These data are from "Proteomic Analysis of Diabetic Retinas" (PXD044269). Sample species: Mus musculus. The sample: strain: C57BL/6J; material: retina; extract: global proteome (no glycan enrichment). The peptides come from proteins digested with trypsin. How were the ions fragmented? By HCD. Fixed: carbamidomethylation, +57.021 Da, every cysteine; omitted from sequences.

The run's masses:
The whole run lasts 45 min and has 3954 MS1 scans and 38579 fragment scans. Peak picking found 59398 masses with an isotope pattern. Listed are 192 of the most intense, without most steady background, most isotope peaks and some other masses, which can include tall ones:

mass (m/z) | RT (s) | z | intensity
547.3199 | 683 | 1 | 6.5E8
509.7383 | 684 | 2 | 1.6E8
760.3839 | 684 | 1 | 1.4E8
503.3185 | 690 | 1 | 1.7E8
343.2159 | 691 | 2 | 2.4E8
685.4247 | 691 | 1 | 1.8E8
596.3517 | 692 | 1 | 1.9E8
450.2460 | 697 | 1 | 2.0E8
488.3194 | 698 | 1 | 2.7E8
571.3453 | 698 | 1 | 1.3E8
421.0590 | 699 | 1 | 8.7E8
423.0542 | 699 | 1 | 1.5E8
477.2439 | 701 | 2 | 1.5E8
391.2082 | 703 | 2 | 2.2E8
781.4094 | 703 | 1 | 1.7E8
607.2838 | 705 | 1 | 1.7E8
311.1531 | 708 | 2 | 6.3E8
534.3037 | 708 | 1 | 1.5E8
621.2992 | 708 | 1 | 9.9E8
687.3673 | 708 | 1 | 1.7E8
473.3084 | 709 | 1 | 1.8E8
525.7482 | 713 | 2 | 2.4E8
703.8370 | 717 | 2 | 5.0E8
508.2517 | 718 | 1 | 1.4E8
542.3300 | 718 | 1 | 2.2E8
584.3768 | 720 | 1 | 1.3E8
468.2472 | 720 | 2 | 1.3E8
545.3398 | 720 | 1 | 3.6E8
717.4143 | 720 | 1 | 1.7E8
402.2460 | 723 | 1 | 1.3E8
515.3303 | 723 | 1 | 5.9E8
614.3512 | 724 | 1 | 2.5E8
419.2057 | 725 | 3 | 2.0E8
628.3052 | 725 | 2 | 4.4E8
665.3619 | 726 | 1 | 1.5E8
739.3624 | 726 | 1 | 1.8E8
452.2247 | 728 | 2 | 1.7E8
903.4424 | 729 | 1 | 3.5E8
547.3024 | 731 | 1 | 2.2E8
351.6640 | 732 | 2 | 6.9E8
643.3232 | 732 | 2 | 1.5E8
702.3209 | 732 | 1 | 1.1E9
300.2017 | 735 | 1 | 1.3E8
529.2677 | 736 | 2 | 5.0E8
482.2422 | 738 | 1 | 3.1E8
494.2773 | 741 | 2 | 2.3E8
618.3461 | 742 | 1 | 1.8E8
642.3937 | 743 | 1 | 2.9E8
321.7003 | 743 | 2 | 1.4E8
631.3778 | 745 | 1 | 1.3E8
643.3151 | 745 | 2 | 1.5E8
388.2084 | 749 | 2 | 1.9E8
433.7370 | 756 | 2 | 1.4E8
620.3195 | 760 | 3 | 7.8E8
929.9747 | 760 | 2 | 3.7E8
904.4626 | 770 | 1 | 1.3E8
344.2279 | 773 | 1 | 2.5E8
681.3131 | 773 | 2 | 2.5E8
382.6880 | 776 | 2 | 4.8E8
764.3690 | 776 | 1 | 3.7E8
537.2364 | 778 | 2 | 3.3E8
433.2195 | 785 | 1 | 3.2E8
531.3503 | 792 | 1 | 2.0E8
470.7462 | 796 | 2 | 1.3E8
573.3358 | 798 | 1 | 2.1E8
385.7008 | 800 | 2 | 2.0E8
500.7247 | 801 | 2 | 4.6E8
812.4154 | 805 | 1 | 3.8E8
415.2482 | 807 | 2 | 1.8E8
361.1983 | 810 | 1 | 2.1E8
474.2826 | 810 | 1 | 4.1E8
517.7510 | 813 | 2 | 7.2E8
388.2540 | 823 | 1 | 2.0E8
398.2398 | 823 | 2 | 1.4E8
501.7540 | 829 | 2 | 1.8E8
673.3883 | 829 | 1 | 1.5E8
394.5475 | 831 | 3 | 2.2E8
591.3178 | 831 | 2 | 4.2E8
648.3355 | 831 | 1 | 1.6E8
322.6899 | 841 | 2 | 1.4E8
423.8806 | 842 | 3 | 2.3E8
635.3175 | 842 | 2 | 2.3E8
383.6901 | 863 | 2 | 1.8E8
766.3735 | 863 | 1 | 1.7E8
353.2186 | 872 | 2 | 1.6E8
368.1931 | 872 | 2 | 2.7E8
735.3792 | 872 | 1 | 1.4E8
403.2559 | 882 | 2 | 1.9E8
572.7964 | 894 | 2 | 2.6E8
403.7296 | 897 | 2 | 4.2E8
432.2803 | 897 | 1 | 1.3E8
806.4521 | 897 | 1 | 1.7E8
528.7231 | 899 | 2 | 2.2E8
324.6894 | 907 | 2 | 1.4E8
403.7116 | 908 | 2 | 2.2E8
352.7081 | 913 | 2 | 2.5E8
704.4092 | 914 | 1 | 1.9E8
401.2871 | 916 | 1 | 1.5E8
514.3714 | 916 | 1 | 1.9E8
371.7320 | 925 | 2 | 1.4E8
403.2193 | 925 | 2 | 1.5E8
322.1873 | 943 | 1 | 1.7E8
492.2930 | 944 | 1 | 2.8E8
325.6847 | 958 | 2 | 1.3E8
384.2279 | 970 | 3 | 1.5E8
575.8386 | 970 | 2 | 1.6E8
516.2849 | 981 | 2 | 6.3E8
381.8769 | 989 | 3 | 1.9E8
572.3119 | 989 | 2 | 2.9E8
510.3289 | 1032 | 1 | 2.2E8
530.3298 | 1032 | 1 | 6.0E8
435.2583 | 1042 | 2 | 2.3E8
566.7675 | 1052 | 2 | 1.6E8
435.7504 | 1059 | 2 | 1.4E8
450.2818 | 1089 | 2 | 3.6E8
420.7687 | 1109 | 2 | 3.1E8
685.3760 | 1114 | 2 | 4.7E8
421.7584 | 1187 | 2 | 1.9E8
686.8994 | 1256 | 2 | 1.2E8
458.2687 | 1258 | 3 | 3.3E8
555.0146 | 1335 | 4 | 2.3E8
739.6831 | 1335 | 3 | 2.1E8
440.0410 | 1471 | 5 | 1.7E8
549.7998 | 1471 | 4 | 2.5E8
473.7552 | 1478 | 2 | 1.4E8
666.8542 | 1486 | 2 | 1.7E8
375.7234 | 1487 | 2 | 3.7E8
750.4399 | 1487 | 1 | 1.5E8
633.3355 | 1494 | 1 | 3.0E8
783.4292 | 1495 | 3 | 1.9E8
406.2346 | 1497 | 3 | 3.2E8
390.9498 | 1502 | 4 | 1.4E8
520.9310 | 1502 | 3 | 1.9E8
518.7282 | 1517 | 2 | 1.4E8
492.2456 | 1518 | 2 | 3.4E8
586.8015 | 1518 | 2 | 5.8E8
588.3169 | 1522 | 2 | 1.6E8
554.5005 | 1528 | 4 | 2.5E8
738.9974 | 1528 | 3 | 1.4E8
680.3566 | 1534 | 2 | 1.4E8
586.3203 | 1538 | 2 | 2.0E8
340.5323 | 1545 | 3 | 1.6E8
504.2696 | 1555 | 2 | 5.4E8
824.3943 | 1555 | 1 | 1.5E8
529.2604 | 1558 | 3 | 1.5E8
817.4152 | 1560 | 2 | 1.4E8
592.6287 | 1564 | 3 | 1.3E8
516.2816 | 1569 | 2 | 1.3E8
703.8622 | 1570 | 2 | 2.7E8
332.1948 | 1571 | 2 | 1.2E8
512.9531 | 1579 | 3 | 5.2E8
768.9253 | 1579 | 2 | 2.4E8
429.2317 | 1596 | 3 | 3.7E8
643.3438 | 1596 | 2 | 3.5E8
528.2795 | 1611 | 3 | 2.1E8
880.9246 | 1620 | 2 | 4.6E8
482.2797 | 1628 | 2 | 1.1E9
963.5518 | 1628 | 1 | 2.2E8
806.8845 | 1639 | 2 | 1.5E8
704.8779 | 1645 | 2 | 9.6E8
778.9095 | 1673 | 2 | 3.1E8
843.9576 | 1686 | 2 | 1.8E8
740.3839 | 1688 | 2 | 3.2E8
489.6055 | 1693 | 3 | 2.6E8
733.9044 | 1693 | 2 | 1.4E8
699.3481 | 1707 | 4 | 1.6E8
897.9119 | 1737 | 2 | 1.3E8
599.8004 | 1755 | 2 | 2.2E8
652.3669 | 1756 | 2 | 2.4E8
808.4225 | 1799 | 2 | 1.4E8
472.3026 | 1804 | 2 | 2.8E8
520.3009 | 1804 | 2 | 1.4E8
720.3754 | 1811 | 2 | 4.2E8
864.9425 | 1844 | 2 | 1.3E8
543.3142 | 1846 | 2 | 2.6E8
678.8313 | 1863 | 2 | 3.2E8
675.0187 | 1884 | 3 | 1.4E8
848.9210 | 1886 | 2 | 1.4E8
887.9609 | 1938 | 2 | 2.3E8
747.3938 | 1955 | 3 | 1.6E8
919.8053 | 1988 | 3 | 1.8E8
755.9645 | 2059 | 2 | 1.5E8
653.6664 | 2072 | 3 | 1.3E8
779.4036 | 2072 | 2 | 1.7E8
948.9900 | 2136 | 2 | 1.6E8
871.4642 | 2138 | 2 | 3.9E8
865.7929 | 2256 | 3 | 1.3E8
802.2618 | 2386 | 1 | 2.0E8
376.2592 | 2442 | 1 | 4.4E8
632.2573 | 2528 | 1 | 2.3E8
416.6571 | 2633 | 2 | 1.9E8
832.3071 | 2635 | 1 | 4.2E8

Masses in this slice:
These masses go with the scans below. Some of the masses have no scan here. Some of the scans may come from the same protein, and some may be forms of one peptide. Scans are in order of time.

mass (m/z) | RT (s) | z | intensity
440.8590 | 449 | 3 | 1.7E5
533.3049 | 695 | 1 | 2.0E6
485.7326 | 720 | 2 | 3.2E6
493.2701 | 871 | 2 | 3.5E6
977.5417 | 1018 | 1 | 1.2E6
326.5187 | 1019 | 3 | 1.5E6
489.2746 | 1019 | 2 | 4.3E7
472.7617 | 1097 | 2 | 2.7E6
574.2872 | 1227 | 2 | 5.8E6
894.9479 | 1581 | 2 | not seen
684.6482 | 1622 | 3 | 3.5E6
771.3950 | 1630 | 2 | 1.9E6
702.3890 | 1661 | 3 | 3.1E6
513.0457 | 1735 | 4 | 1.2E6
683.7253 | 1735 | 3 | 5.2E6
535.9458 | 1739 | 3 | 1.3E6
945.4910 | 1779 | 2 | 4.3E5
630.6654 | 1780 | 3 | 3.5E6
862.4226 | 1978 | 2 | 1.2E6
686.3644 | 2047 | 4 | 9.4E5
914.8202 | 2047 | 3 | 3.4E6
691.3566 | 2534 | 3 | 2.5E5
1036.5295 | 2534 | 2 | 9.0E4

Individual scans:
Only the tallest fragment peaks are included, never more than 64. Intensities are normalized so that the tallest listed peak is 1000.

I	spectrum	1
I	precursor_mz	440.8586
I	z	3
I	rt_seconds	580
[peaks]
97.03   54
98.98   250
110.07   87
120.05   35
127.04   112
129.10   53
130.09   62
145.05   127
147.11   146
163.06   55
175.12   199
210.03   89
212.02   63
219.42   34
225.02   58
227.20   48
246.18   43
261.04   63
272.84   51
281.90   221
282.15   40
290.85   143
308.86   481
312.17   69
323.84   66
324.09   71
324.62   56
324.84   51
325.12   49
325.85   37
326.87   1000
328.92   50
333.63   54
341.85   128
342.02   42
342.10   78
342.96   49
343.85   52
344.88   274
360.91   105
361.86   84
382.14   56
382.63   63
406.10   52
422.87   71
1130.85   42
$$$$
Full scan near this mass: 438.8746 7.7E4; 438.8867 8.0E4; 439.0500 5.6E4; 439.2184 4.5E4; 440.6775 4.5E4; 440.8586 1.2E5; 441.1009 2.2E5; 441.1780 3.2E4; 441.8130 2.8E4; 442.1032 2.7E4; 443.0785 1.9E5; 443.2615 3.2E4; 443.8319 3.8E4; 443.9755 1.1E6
Match: unassigned

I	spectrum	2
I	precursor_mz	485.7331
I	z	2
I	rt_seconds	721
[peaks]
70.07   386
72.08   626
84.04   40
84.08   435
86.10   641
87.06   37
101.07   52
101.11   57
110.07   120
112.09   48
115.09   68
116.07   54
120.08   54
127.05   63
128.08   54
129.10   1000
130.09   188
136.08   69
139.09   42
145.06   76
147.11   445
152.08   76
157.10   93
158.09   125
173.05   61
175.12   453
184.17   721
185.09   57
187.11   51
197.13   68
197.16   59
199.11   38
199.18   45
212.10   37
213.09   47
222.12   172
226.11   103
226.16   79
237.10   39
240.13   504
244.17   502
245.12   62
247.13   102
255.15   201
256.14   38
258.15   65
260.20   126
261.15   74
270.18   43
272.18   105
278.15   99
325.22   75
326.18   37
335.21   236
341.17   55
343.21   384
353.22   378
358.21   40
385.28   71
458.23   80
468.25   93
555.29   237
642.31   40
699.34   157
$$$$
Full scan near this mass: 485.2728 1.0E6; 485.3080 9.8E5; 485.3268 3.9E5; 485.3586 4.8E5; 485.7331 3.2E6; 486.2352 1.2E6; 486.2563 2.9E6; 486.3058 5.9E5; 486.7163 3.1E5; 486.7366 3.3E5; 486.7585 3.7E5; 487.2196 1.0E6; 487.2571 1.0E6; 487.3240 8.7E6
Match: GDVGSPDAPR
Match probability: 99%
Source protein: Tubby-related protein 1 (Tulp1, Q9Z273)
What each peak is: imm P (70.07); imm V (72.08); a2 (145.06); y1-NH3 (158.09); b2 (173.05); y1 (175.12); y2-NH3 (255.15); y2 (272.18); y5++ (278.15); y3-NH3 (326.18); y7-H2O++ (341.17); y3 (343.21); y4 (458.23); y5 (555.29); y6 (642.31); y7 (699.34)

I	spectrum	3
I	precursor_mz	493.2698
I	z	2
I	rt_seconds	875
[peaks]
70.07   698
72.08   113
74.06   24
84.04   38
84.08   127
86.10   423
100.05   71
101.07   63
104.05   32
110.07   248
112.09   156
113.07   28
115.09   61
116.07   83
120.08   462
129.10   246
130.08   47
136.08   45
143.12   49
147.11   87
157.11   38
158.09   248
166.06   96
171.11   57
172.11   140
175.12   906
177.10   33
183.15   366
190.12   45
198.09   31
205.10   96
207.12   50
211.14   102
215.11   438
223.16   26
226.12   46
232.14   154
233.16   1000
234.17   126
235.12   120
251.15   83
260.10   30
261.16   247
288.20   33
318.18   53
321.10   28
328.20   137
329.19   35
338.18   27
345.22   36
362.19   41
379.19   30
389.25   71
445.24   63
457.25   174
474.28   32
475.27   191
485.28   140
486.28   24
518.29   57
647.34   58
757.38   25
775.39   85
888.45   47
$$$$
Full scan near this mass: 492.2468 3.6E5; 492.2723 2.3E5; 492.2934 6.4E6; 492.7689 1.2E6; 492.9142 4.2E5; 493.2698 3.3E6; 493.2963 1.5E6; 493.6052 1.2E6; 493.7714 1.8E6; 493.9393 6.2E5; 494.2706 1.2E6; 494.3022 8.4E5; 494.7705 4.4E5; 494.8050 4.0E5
Match: PLQEETLR
Match probability: 99%
Source protein: Tubby-related protein 1 (Tulp1, Q9Z273)
What each peak is: imm P (70.07); imm T (74.06); imm E-H2O (84.04); imm L/I (86.10); imm Q (101.07); imm R-NH3 (112.09); y1-H2O (157.11); y1-NH3 (158.09); y1 (175.12); a2 (183.15); b2 (211.14); y2 (288.20); y6-H2O++ (379.19); y4 (518.29); y5 (647.34); y6-H2O (757.38); y6 (775.39)

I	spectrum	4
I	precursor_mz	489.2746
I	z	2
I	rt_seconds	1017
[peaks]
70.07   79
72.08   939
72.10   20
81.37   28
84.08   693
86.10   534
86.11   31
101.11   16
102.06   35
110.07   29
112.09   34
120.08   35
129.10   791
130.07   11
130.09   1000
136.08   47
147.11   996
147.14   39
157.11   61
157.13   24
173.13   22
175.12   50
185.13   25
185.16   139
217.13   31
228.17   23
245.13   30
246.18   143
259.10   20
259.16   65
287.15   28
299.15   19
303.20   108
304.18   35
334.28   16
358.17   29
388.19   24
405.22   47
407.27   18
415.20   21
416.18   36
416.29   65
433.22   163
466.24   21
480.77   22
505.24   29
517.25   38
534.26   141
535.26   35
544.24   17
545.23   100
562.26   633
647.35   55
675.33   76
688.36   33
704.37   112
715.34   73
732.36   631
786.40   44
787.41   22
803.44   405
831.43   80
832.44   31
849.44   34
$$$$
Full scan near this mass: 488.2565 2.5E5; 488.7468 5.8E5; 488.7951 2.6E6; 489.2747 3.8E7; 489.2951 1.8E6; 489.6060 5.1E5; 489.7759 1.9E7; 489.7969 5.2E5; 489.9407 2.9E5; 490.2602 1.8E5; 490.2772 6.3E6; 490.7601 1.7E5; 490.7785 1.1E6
Match: RFEELGVK
Match probability: 99%
Source protein: Lactoylglutathione lyase (Glo1, Q9CPU0)
What each peak is: imm V (72.08); imm K-NH3 (84.08); imm L/I (86.10); imm K (101.11); imm E (102.06); imm R-NH3 (112.09); imm F (120.08); y1-H2O (129.10); y1-NH3 (130.09); y1 (147.11); y2-H2O (228.17); y2 (246.18); b2-NH3 (287.15); y3 (303.20); b2 (304.18); a3 (405.22); b3-H2O (415.20); y4 (416.29); b3 (433.22); a4 (534.26); b4-H2O (544.24); b4 (562.26); a6 (704.37); b6-NH3 (715.34); b6 (732.36); a7 (803.44); b7 (831.43)

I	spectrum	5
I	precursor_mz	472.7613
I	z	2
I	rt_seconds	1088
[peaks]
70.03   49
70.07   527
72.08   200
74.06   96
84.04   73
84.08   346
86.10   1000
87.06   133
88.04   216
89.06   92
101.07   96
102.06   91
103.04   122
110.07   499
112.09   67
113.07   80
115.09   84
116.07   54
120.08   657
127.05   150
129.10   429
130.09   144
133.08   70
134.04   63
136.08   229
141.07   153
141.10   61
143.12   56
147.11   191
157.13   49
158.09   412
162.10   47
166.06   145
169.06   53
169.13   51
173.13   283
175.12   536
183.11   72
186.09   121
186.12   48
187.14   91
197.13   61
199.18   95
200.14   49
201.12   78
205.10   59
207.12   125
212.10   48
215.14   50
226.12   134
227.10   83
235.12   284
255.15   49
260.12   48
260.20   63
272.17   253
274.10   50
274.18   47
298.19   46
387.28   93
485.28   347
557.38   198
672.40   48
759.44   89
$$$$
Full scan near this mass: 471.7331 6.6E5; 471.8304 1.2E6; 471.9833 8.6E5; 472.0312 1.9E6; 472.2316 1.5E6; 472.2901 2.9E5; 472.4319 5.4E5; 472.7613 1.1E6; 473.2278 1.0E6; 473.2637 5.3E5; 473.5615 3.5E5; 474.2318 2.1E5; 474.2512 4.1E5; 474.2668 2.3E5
Match: NASDGLLVR
Match probability: 99%
Source protein: Tubby-related protein 1 (Tulp1, Q9Z273)
What each peak is: imm V (72.08); imm L/I (86.10); a1 (87.06); imm D (88.04); imm R-NH3 (112.09); a2 (158.09); b2-NH3 (169.06); y1 (175.12); b2 (186.09); internal ASD (274.10); y3 (387.28); y5 (557.38); y6 (672.40); y7 (759.44)

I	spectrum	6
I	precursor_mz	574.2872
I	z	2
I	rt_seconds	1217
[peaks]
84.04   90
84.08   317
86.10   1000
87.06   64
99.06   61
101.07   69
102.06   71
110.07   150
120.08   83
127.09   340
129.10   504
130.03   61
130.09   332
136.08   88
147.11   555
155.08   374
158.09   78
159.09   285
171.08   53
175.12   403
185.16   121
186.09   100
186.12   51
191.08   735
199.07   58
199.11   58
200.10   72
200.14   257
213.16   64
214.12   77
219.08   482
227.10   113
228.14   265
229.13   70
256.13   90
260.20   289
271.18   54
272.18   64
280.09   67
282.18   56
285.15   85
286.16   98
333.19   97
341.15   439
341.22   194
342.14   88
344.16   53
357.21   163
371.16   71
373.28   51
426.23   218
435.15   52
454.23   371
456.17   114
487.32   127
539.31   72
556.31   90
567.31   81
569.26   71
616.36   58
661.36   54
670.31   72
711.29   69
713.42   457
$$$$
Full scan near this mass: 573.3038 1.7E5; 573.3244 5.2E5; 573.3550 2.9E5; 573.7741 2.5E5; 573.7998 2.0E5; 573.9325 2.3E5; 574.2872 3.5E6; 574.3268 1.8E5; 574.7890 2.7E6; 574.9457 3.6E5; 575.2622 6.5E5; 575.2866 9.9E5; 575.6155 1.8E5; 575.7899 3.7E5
Match: M(+15.99)ATDPENIIK
Match probability: 99%
Source protein: Synaptophysin (Syp, Q62277)
What each peak is: imm E-H2O (84.04); imm K-NH3 (84.08); imm L/I (86.10); imm N (87.06); imm E (102.06); y1-H2O (129.10); y1-NH3 (130.09); y1 (147.11); b2-CH4SO (155.08); a2 (191.08); b2 (219.08); b3-CH4SO (256.13); y2 (260.20); internal PEN (341.15); y6++ (357.21); b4-CH4SO (371.16); y3 (373.28); b4 (435.15); internal PENI (454.23); internal DPEN (456.17); y4 (487.32); internal PENII (567.31); y5 (616.36); b7-CH4SO (711.29); y6 (713.42)

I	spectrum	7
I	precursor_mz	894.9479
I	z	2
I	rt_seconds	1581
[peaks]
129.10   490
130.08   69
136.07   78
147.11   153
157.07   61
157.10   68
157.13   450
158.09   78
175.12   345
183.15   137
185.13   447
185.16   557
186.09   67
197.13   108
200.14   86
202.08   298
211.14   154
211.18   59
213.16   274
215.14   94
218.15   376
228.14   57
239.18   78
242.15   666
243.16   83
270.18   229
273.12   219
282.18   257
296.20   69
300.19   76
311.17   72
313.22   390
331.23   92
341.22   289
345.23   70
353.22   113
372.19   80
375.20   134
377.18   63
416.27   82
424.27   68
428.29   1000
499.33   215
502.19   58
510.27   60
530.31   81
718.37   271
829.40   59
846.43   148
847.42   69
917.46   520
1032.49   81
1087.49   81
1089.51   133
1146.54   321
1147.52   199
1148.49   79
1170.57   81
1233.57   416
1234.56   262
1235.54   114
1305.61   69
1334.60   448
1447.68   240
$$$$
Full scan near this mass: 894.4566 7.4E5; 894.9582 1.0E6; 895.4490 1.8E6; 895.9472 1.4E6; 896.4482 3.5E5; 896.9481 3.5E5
Match: AIGVLTSGGDAQGMNAAVR isolated at M+1
Match probability: 80%
Source protein: ATP-dependent 6-phosphofructokinase, liver type (Pfkl, P12382) (or a close relative), if the peptide is right
What each peak is: internal GV-CO (129.10); internal GV (157.10); a2 (157.13); y1-NH3 (158.09); y1 (175.12); b2 (185.13); internal VL-CO (185.16); internal QG (186.09); internal LT-H2O (197.13); internal VL (213.16); internal LT (215.14); b3 (242.15); internal IGV (270.18); a4 (313.22); b4 (341.22); y3 (345.23); y4 (416.27); y5 (530.31); y7 (718.37); y8-NH3 (829.40); y8 (846.43); y9 (917.46); y10 (1032.49); y11 (1089.51); y12 (1146.54); y13 (1233.57); y14 (1334.60); y15 (1447.68)

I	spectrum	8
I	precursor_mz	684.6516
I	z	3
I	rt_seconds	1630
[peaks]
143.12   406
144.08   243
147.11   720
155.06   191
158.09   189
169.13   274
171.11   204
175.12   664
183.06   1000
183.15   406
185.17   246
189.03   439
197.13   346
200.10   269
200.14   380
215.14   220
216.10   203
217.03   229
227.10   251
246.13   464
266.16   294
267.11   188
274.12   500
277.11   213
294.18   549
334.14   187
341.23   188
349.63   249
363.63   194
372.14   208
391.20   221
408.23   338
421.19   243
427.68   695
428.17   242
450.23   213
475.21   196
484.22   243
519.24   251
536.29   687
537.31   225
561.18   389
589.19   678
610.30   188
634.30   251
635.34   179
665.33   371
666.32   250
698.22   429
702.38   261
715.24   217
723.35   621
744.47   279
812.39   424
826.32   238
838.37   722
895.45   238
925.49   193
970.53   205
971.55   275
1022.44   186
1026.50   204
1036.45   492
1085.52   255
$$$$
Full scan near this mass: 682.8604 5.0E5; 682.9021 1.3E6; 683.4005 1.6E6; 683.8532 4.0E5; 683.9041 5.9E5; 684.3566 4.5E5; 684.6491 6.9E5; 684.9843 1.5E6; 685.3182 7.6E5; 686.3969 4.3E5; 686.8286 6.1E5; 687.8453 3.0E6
Match: unknown

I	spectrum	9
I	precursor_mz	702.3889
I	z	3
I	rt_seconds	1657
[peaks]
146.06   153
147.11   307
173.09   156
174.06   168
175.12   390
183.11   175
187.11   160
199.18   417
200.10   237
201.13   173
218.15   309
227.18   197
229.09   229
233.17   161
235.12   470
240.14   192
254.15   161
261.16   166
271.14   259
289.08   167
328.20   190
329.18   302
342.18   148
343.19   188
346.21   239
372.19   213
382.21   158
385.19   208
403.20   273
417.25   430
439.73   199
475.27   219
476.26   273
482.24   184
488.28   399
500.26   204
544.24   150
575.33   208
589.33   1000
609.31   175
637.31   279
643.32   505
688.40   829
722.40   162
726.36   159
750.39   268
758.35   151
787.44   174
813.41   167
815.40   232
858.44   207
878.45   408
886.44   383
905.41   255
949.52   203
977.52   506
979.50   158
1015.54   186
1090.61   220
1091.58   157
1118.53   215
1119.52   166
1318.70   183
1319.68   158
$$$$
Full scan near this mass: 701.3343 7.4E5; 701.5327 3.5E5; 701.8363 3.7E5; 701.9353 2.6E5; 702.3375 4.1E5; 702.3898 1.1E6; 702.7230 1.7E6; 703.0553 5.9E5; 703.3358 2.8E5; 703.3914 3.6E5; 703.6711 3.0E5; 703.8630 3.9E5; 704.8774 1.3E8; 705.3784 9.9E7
Match: (-17.03)-QKYPHLQVIGGNVVTAAQAK
Match probability: 99%
Source protein: Inosine-5'-monophosphate dehydrogenase 1 (Impdh1, P50096)
What each peak is: y1 (147.11); internal TA (173.09); internal AQ (200.10); y2-NH3 (201.13); y2 (218.15); internal PH (235.12); internal GNV (271.14); y3-H2O (328.20); y3-NH3 (329.18); internal IGGN (342.18); y3 (346.21); internal TAAQ (372.19); b3-H2O (385.19); b3 (403.20); y4 (417.25); b7++ (439.73); internal PHLQ (476.26); b4-H2O (482.24); y5 (488.28); b4 (500.26); internal PHLQV (575.33); y6 (589.33); a5 (609.31); b5 (637.31); y7 (688.40); a6 (722.40); b6 (750.39); b7 (878.45); b8 (977.52); y11 (1015.54); b9 (1090.61); b12 (1318.70)

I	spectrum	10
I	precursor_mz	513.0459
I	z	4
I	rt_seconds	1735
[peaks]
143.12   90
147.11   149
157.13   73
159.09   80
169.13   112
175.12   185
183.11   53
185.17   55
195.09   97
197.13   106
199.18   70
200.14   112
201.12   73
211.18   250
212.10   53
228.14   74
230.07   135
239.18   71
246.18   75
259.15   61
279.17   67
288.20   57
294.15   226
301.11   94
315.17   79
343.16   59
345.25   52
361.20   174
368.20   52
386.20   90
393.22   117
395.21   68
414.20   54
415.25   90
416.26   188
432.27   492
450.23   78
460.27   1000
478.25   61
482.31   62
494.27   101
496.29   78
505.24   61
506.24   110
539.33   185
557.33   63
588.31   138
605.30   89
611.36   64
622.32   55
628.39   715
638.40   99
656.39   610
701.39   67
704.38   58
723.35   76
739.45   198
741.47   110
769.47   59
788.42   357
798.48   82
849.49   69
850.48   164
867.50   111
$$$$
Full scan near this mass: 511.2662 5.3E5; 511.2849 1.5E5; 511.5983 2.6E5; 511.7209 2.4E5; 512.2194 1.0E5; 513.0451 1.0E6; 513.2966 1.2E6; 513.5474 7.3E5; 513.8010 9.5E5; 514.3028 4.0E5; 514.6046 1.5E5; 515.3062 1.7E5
Match: RFGVPVIADGGIQTVGHVVK
Match probability: 99%
Source protein: Inosine-5'-monophosphate dehydrogenase 1 (Impdh1, P50096)
What each peak is: y1 (147.11); internal GGI (228.14); internal DGG (230.07); y2 (246.18); b5++ (279.17); internal VGH (294.15); y3 (345.25); b3 (361.20); internal QTVG (386.20); internal VGHV (393.22); internal TVGH (395.21); a4 (432.27); b4 (460.27); y4 (482.31); y5 (539.33); b5 (557.33); a6 (628.39); y6 (638.40); b6 (656.39); y7 (739.45); b7 (769.47); y8-H2O (849.49); y8-NH3 (850.48); y8 (867.50)

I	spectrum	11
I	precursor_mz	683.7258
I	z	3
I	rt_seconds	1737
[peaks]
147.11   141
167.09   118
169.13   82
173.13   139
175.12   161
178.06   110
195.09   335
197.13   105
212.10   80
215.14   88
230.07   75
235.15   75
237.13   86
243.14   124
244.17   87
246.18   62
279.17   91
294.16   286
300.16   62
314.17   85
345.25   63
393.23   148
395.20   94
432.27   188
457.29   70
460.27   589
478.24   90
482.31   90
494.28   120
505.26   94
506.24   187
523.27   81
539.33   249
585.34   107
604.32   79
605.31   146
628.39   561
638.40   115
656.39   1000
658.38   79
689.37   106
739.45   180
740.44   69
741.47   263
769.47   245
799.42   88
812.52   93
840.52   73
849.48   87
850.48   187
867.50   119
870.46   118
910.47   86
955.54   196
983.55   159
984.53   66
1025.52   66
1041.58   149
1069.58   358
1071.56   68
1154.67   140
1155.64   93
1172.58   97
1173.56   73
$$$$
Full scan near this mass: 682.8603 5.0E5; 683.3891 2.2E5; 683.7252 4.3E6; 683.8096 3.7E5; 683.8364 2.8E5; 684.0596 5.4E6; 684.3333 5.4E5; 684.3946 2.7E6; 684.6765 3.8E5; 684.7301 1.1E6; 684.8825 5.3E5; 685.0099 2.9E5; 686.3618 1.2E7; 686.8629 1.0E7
Same neutral mass as scan 10, in a different charge state and at about the same time. Shared peaks include scan 10's y1, y2, y3, y4, y5, y6, y7 and y8.
Match: RFGVPVIADGGIQTVGHVVK
Match probability: 99%
Source protein: Inosine-5'-monophosphate dehydrogenase 1 (Impdh1, P50096)
What each peak is: y1 (147.11); internal GH-CO (167.09); internal VP-CO (169.13); y3++ (173.13); internal GH (195.09); internal VP (197.13); internal HV (237.13); y2 (246.18); b5++ (279.17); internal VGH (294.16); internal IAD (300.16); y3 (345.25); internal VGHV (393.23); internal TVGH (395.20); a4 (432.27); b4 (460.27); y4 (482.31); y5 (539.33); a6 (628.39); y6 (638.40); b6 (656.39); y7 (739.45); b7 (769.47); b8 (840.52); y8-H2O (849.48); y8-NH3 (850.48); y8 (867.50); b9 (955.54); b11 (1069.58)

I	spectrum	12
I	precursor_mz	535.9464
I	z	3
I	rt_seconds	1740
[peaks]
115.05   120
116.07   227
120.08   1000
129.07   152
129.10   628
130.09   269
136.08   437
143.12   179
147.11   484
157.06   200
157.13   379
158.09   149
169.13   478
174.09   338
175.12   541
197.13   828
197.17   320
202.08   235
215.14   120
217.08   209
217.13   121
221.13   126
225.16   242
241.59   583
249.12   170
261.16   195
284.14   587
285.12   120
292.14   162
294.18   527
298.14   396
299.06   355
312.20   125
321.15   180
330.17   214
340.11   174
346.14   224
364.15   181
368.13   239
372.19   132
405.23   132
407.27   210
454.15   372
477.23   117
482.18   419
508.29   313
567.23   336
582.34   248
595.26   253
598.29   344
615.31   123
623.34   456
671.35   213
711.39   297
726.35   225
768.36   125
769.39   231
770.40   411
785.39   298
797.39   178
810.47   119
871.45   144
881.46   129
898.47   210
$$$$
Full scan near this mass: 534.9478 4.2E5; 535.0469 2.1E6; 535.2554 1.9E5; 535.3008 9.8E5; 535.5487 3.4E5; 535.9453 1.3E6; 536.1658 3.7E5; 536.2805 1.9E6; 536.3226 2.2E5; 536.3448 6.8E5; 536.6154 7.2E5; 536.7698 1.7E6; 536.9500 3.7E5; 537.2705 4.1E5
Match: M(+15.99)T(-18.01)HNLLLNYGLYR
Match probability: 85%
Source protein: Histone deacetylase 2 (Hdac2, P70288) (or a close relative)
What each peak is: imm Y (136.08); y1-NH3 (158.09); y1 (175.12); b4++ (241.59); b5++ (298.14); y2-NH3 (321.15); b3 (368.13); b4 (482.18); y4 (508.29); b5 (595.26); y5 (671.35); y6-NH3 (768.36); y6 (785.39); y7-NH3 (881.46); y7 (898.47)

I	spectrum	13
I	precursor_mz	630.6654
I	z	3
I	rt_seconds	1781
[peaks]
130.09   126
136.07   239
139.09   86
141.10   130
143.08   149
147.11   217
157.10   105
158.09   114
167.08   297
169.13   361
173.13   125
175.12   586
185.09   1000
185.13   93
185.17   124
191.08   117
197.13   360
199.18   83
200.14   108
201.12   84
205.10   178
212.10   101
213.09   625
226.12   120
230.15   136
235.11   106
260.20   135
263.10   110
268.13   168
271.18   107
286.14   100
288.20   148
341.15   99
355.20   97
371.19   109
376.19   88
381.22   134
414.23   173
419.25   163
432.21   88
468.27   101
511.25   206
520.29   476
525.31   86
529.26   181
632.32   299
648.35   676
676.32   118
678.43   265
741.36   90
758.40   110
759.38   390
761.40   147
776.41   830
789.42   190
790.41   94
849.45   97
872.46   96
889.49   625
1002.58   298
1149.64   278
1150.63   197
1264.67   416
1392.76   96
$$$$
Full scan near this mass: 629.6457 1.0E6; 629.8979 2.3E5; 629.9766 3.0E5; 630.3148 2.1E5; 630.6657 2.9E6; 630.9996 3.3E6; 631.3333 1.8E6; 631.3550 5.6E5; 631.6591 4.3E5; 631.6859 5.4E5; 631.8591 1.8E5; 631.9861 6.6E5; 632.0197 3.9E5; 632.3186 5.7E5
Match: PDPSTKDFLLQQTMLR
Match probability: 99%
Source protein: Lactoylglutathione lyase (Glo1, Q9CPU0)
What each peak is: y1-NH3 (158.09); y1 (175.12); a2 (185.09); b2 (213.09); internal DF-CO (235.11); internal DF (263.10); y2-NH3 (271.18); y2 (288.20); internal DFL (376.19); y3 (419.25); y4 (520.29); internal PSTKD (529.26); y5 (648.35); y6-H2O (758.40); y6-NH3 (759.38); y6 (776.41); y7-NH3 (872.46); y7 (889.49); y8 (1002.58); y9 (1149.64); y10 (1264.67); y11 (1392.76)

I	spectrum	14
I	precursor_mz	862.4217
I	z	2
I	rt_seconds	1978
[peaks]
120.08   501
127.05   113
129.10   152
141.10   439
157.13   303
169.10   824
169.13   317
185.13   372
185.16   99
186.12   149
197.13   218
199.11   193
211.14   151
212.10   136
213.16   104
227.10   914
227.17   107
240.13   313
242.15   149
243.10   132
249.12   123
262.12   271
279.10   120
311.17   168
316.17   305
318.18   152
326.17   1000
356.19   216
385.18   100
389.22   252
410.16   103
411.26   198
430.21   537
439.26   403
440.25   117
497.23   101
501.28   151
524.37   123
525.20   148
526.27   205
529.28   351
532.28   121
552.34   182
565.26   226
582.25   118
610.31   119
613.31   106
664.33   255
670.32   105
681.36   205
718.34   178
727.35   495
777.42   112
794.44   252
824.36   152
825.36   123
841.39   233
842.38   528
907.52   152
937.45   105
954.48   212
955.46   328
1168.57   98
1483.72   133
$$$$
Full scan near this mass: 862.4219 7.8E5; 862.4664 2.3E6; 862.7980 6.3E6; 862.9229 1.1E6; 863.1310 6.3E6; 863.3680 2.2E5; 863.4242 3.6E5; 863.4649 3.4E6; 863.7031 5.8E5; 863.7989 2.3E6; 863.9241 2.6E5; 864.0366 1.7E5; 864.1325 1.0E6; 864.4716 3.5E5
Match: EFPAAMFLVGEGGAAEK
Match probability: 60%
Source protein: Tubby-related protein 1 (Tulp1, Q9Z273), if the peptide is right
What each peak is: imm F (120.08); y1-H2O (129.10); a2 (249.12); y6 (532.28); y8 (718.34)

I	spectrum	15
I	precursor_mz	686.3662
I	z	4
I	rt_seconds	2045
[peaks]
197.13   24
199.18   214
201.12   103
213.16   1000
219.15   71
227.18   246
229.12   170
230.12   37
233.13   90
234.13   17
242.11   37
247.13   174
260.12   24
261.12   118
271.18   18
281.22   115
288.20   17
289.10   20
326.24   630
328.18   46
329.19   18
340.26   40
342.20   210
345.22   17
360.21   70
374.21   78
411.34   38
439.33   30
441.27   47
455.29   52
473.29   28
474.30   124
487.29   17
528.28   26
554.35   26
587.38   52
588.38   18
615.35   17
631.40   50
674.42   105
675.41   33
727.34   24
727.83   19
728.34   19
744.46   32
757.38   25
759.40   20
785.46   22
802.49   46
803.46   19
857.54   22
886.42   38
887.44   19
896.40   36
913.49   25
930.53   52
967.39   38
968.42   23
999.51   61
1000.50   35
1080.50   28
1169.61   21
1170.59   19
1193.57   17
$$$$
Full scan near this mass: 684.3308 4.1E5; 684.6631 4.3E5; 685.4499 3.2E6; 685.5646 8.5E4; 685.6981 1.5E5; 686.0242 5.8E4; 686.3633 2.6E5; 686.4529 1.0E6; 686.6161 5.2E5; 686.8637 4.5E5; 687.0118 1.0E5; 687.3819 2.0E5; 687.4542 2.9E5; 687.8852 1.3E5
Match: FVPYLIAGIQHGCQDIGAQSLSVLR
Match probability: 90%
Source protein: Inosine-5'-monophosphate dehydrogenase 1 (Impdh1, P50096)
What each peak is: a2 (219.15); y2-NH3 (271.18); y2 (288.20); y4 (474.30); y5 (587.38); y6 (674.42); y7-NH3 (785.46); y7 (802.49); y9 (930.53)

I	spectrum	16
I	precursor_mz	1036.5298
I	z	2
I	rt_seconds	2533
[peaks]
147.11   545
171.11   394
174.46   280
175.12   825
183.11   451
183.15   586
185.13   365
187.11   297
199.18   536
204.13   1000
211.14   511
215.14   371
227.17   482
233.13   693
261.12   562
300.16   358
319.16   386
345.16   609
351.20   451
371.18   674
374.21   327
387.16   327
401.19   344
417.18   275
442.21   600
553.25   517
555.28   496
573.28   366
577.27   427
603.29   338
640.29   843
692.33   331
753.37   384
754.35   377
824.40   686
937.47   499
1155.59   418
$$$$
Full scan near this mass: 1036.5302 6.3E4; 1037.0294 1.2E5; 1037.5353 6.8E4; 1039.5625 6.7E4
Match: YPLCALQAFAIALSSFDGK
Match probability: 99%
Source protein: Tubby-related protein 1 (Tulp1, Q9Z273)
What each peak is: y1 (147.11); y2-NH3 (187.11); y2 (204.13); a2 (233.13); b2 (261.12); y3 (319.16); b3 (374.21); internal PLCA (442.21); y5 (553.25); y6 (640.29); y7 (753.37); y8 (824.40); y9 (937.47); y11 (1155.59)

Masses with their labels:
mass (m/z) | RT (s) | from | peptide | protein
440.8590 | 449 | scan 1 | unassigned | -
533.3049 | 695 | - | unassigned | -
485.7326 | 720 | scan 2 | GDVGSPDAPR | Tulp1
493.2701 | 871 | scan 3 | PLQEETLR | Tulp1
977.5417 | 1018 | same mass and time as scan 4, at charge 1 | RFEELGVK | Glo1
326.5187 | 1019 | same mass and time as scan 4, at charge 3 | RFEELGVK | Glo1
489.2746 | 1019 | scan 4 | RFEELGVK | Glo1
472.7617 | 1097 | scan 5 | NASDGLLVR | Tulp1
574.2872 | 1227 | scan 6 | M(+15.99)ATDPENIIK | Syp
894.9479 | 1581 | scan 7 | AIGVLTSGGDAQGMNAAVR isolated at M+1 (uncertain) | Pfkl (or a close relative), if the peptide is right
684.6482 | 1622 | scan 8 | unassigned | -
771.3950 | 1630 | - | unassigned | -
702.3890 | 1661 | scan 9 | (-17.03)-QKYPHLQVIGGNVVTAAQAK | Impdh1
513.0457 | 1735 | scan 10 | RFGVPVIADGGIQTVGHVVK | Impdh1
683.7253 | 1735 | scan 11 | RFGVPVIADGGIQTVGHVVK | Impdh1
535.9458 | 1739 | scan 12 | M(+15.99)T(-18.01)HNLLLNYGLYR | Hdac2 (or a close relative)
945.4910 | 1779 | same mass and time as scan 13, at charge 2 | PDPSTKDFLLQQTMLR | Glo1
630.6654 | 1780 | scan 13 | PDPSTKDFLLQQTMLR | Glo1
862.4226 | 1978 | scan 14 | EFPAAMFLVGEGGAAEK (uncertain) | Tulp1, if the peptide is right
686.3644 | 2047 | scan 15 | FVPYLIAGIQHGCQDIGAQSLSVLR | Impdh1
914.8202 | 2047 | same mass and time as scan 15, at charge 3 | FVPYLIAGIQHGCQDIGAQSLSVLR | Impdh1
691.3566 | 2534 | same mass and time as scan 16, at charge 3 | YPLCALQAFAIALSSFDGK | Tulp1
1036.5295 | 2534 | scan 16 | YPLCALQAFAIALSSFDGK | Tulp1

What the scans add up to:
- Scans 2, 3, 5 and 16: 4 peptides of Tubby-related protein 1 (Tulp1, Q9Z273). These scans cover residues 2-9, 163-172, 442-450 and 521-539 of its 543 residues. Scan 14 may belong here too.
- Scans 4 and 13: 2 peptides of Lactoylglutathione lyase (Glo1, Q9CPU0). These scans cover residues 23-38 and 141-148 of its 184 residues.
- Scans 9, 10, 11 and 15: 3 peptides of Inosine-5'-monophosphate dehydrogenase 1 (Impdh1, P50096). These scans cover residues 292-311, 356-375 and 456-480 of its 514 residues.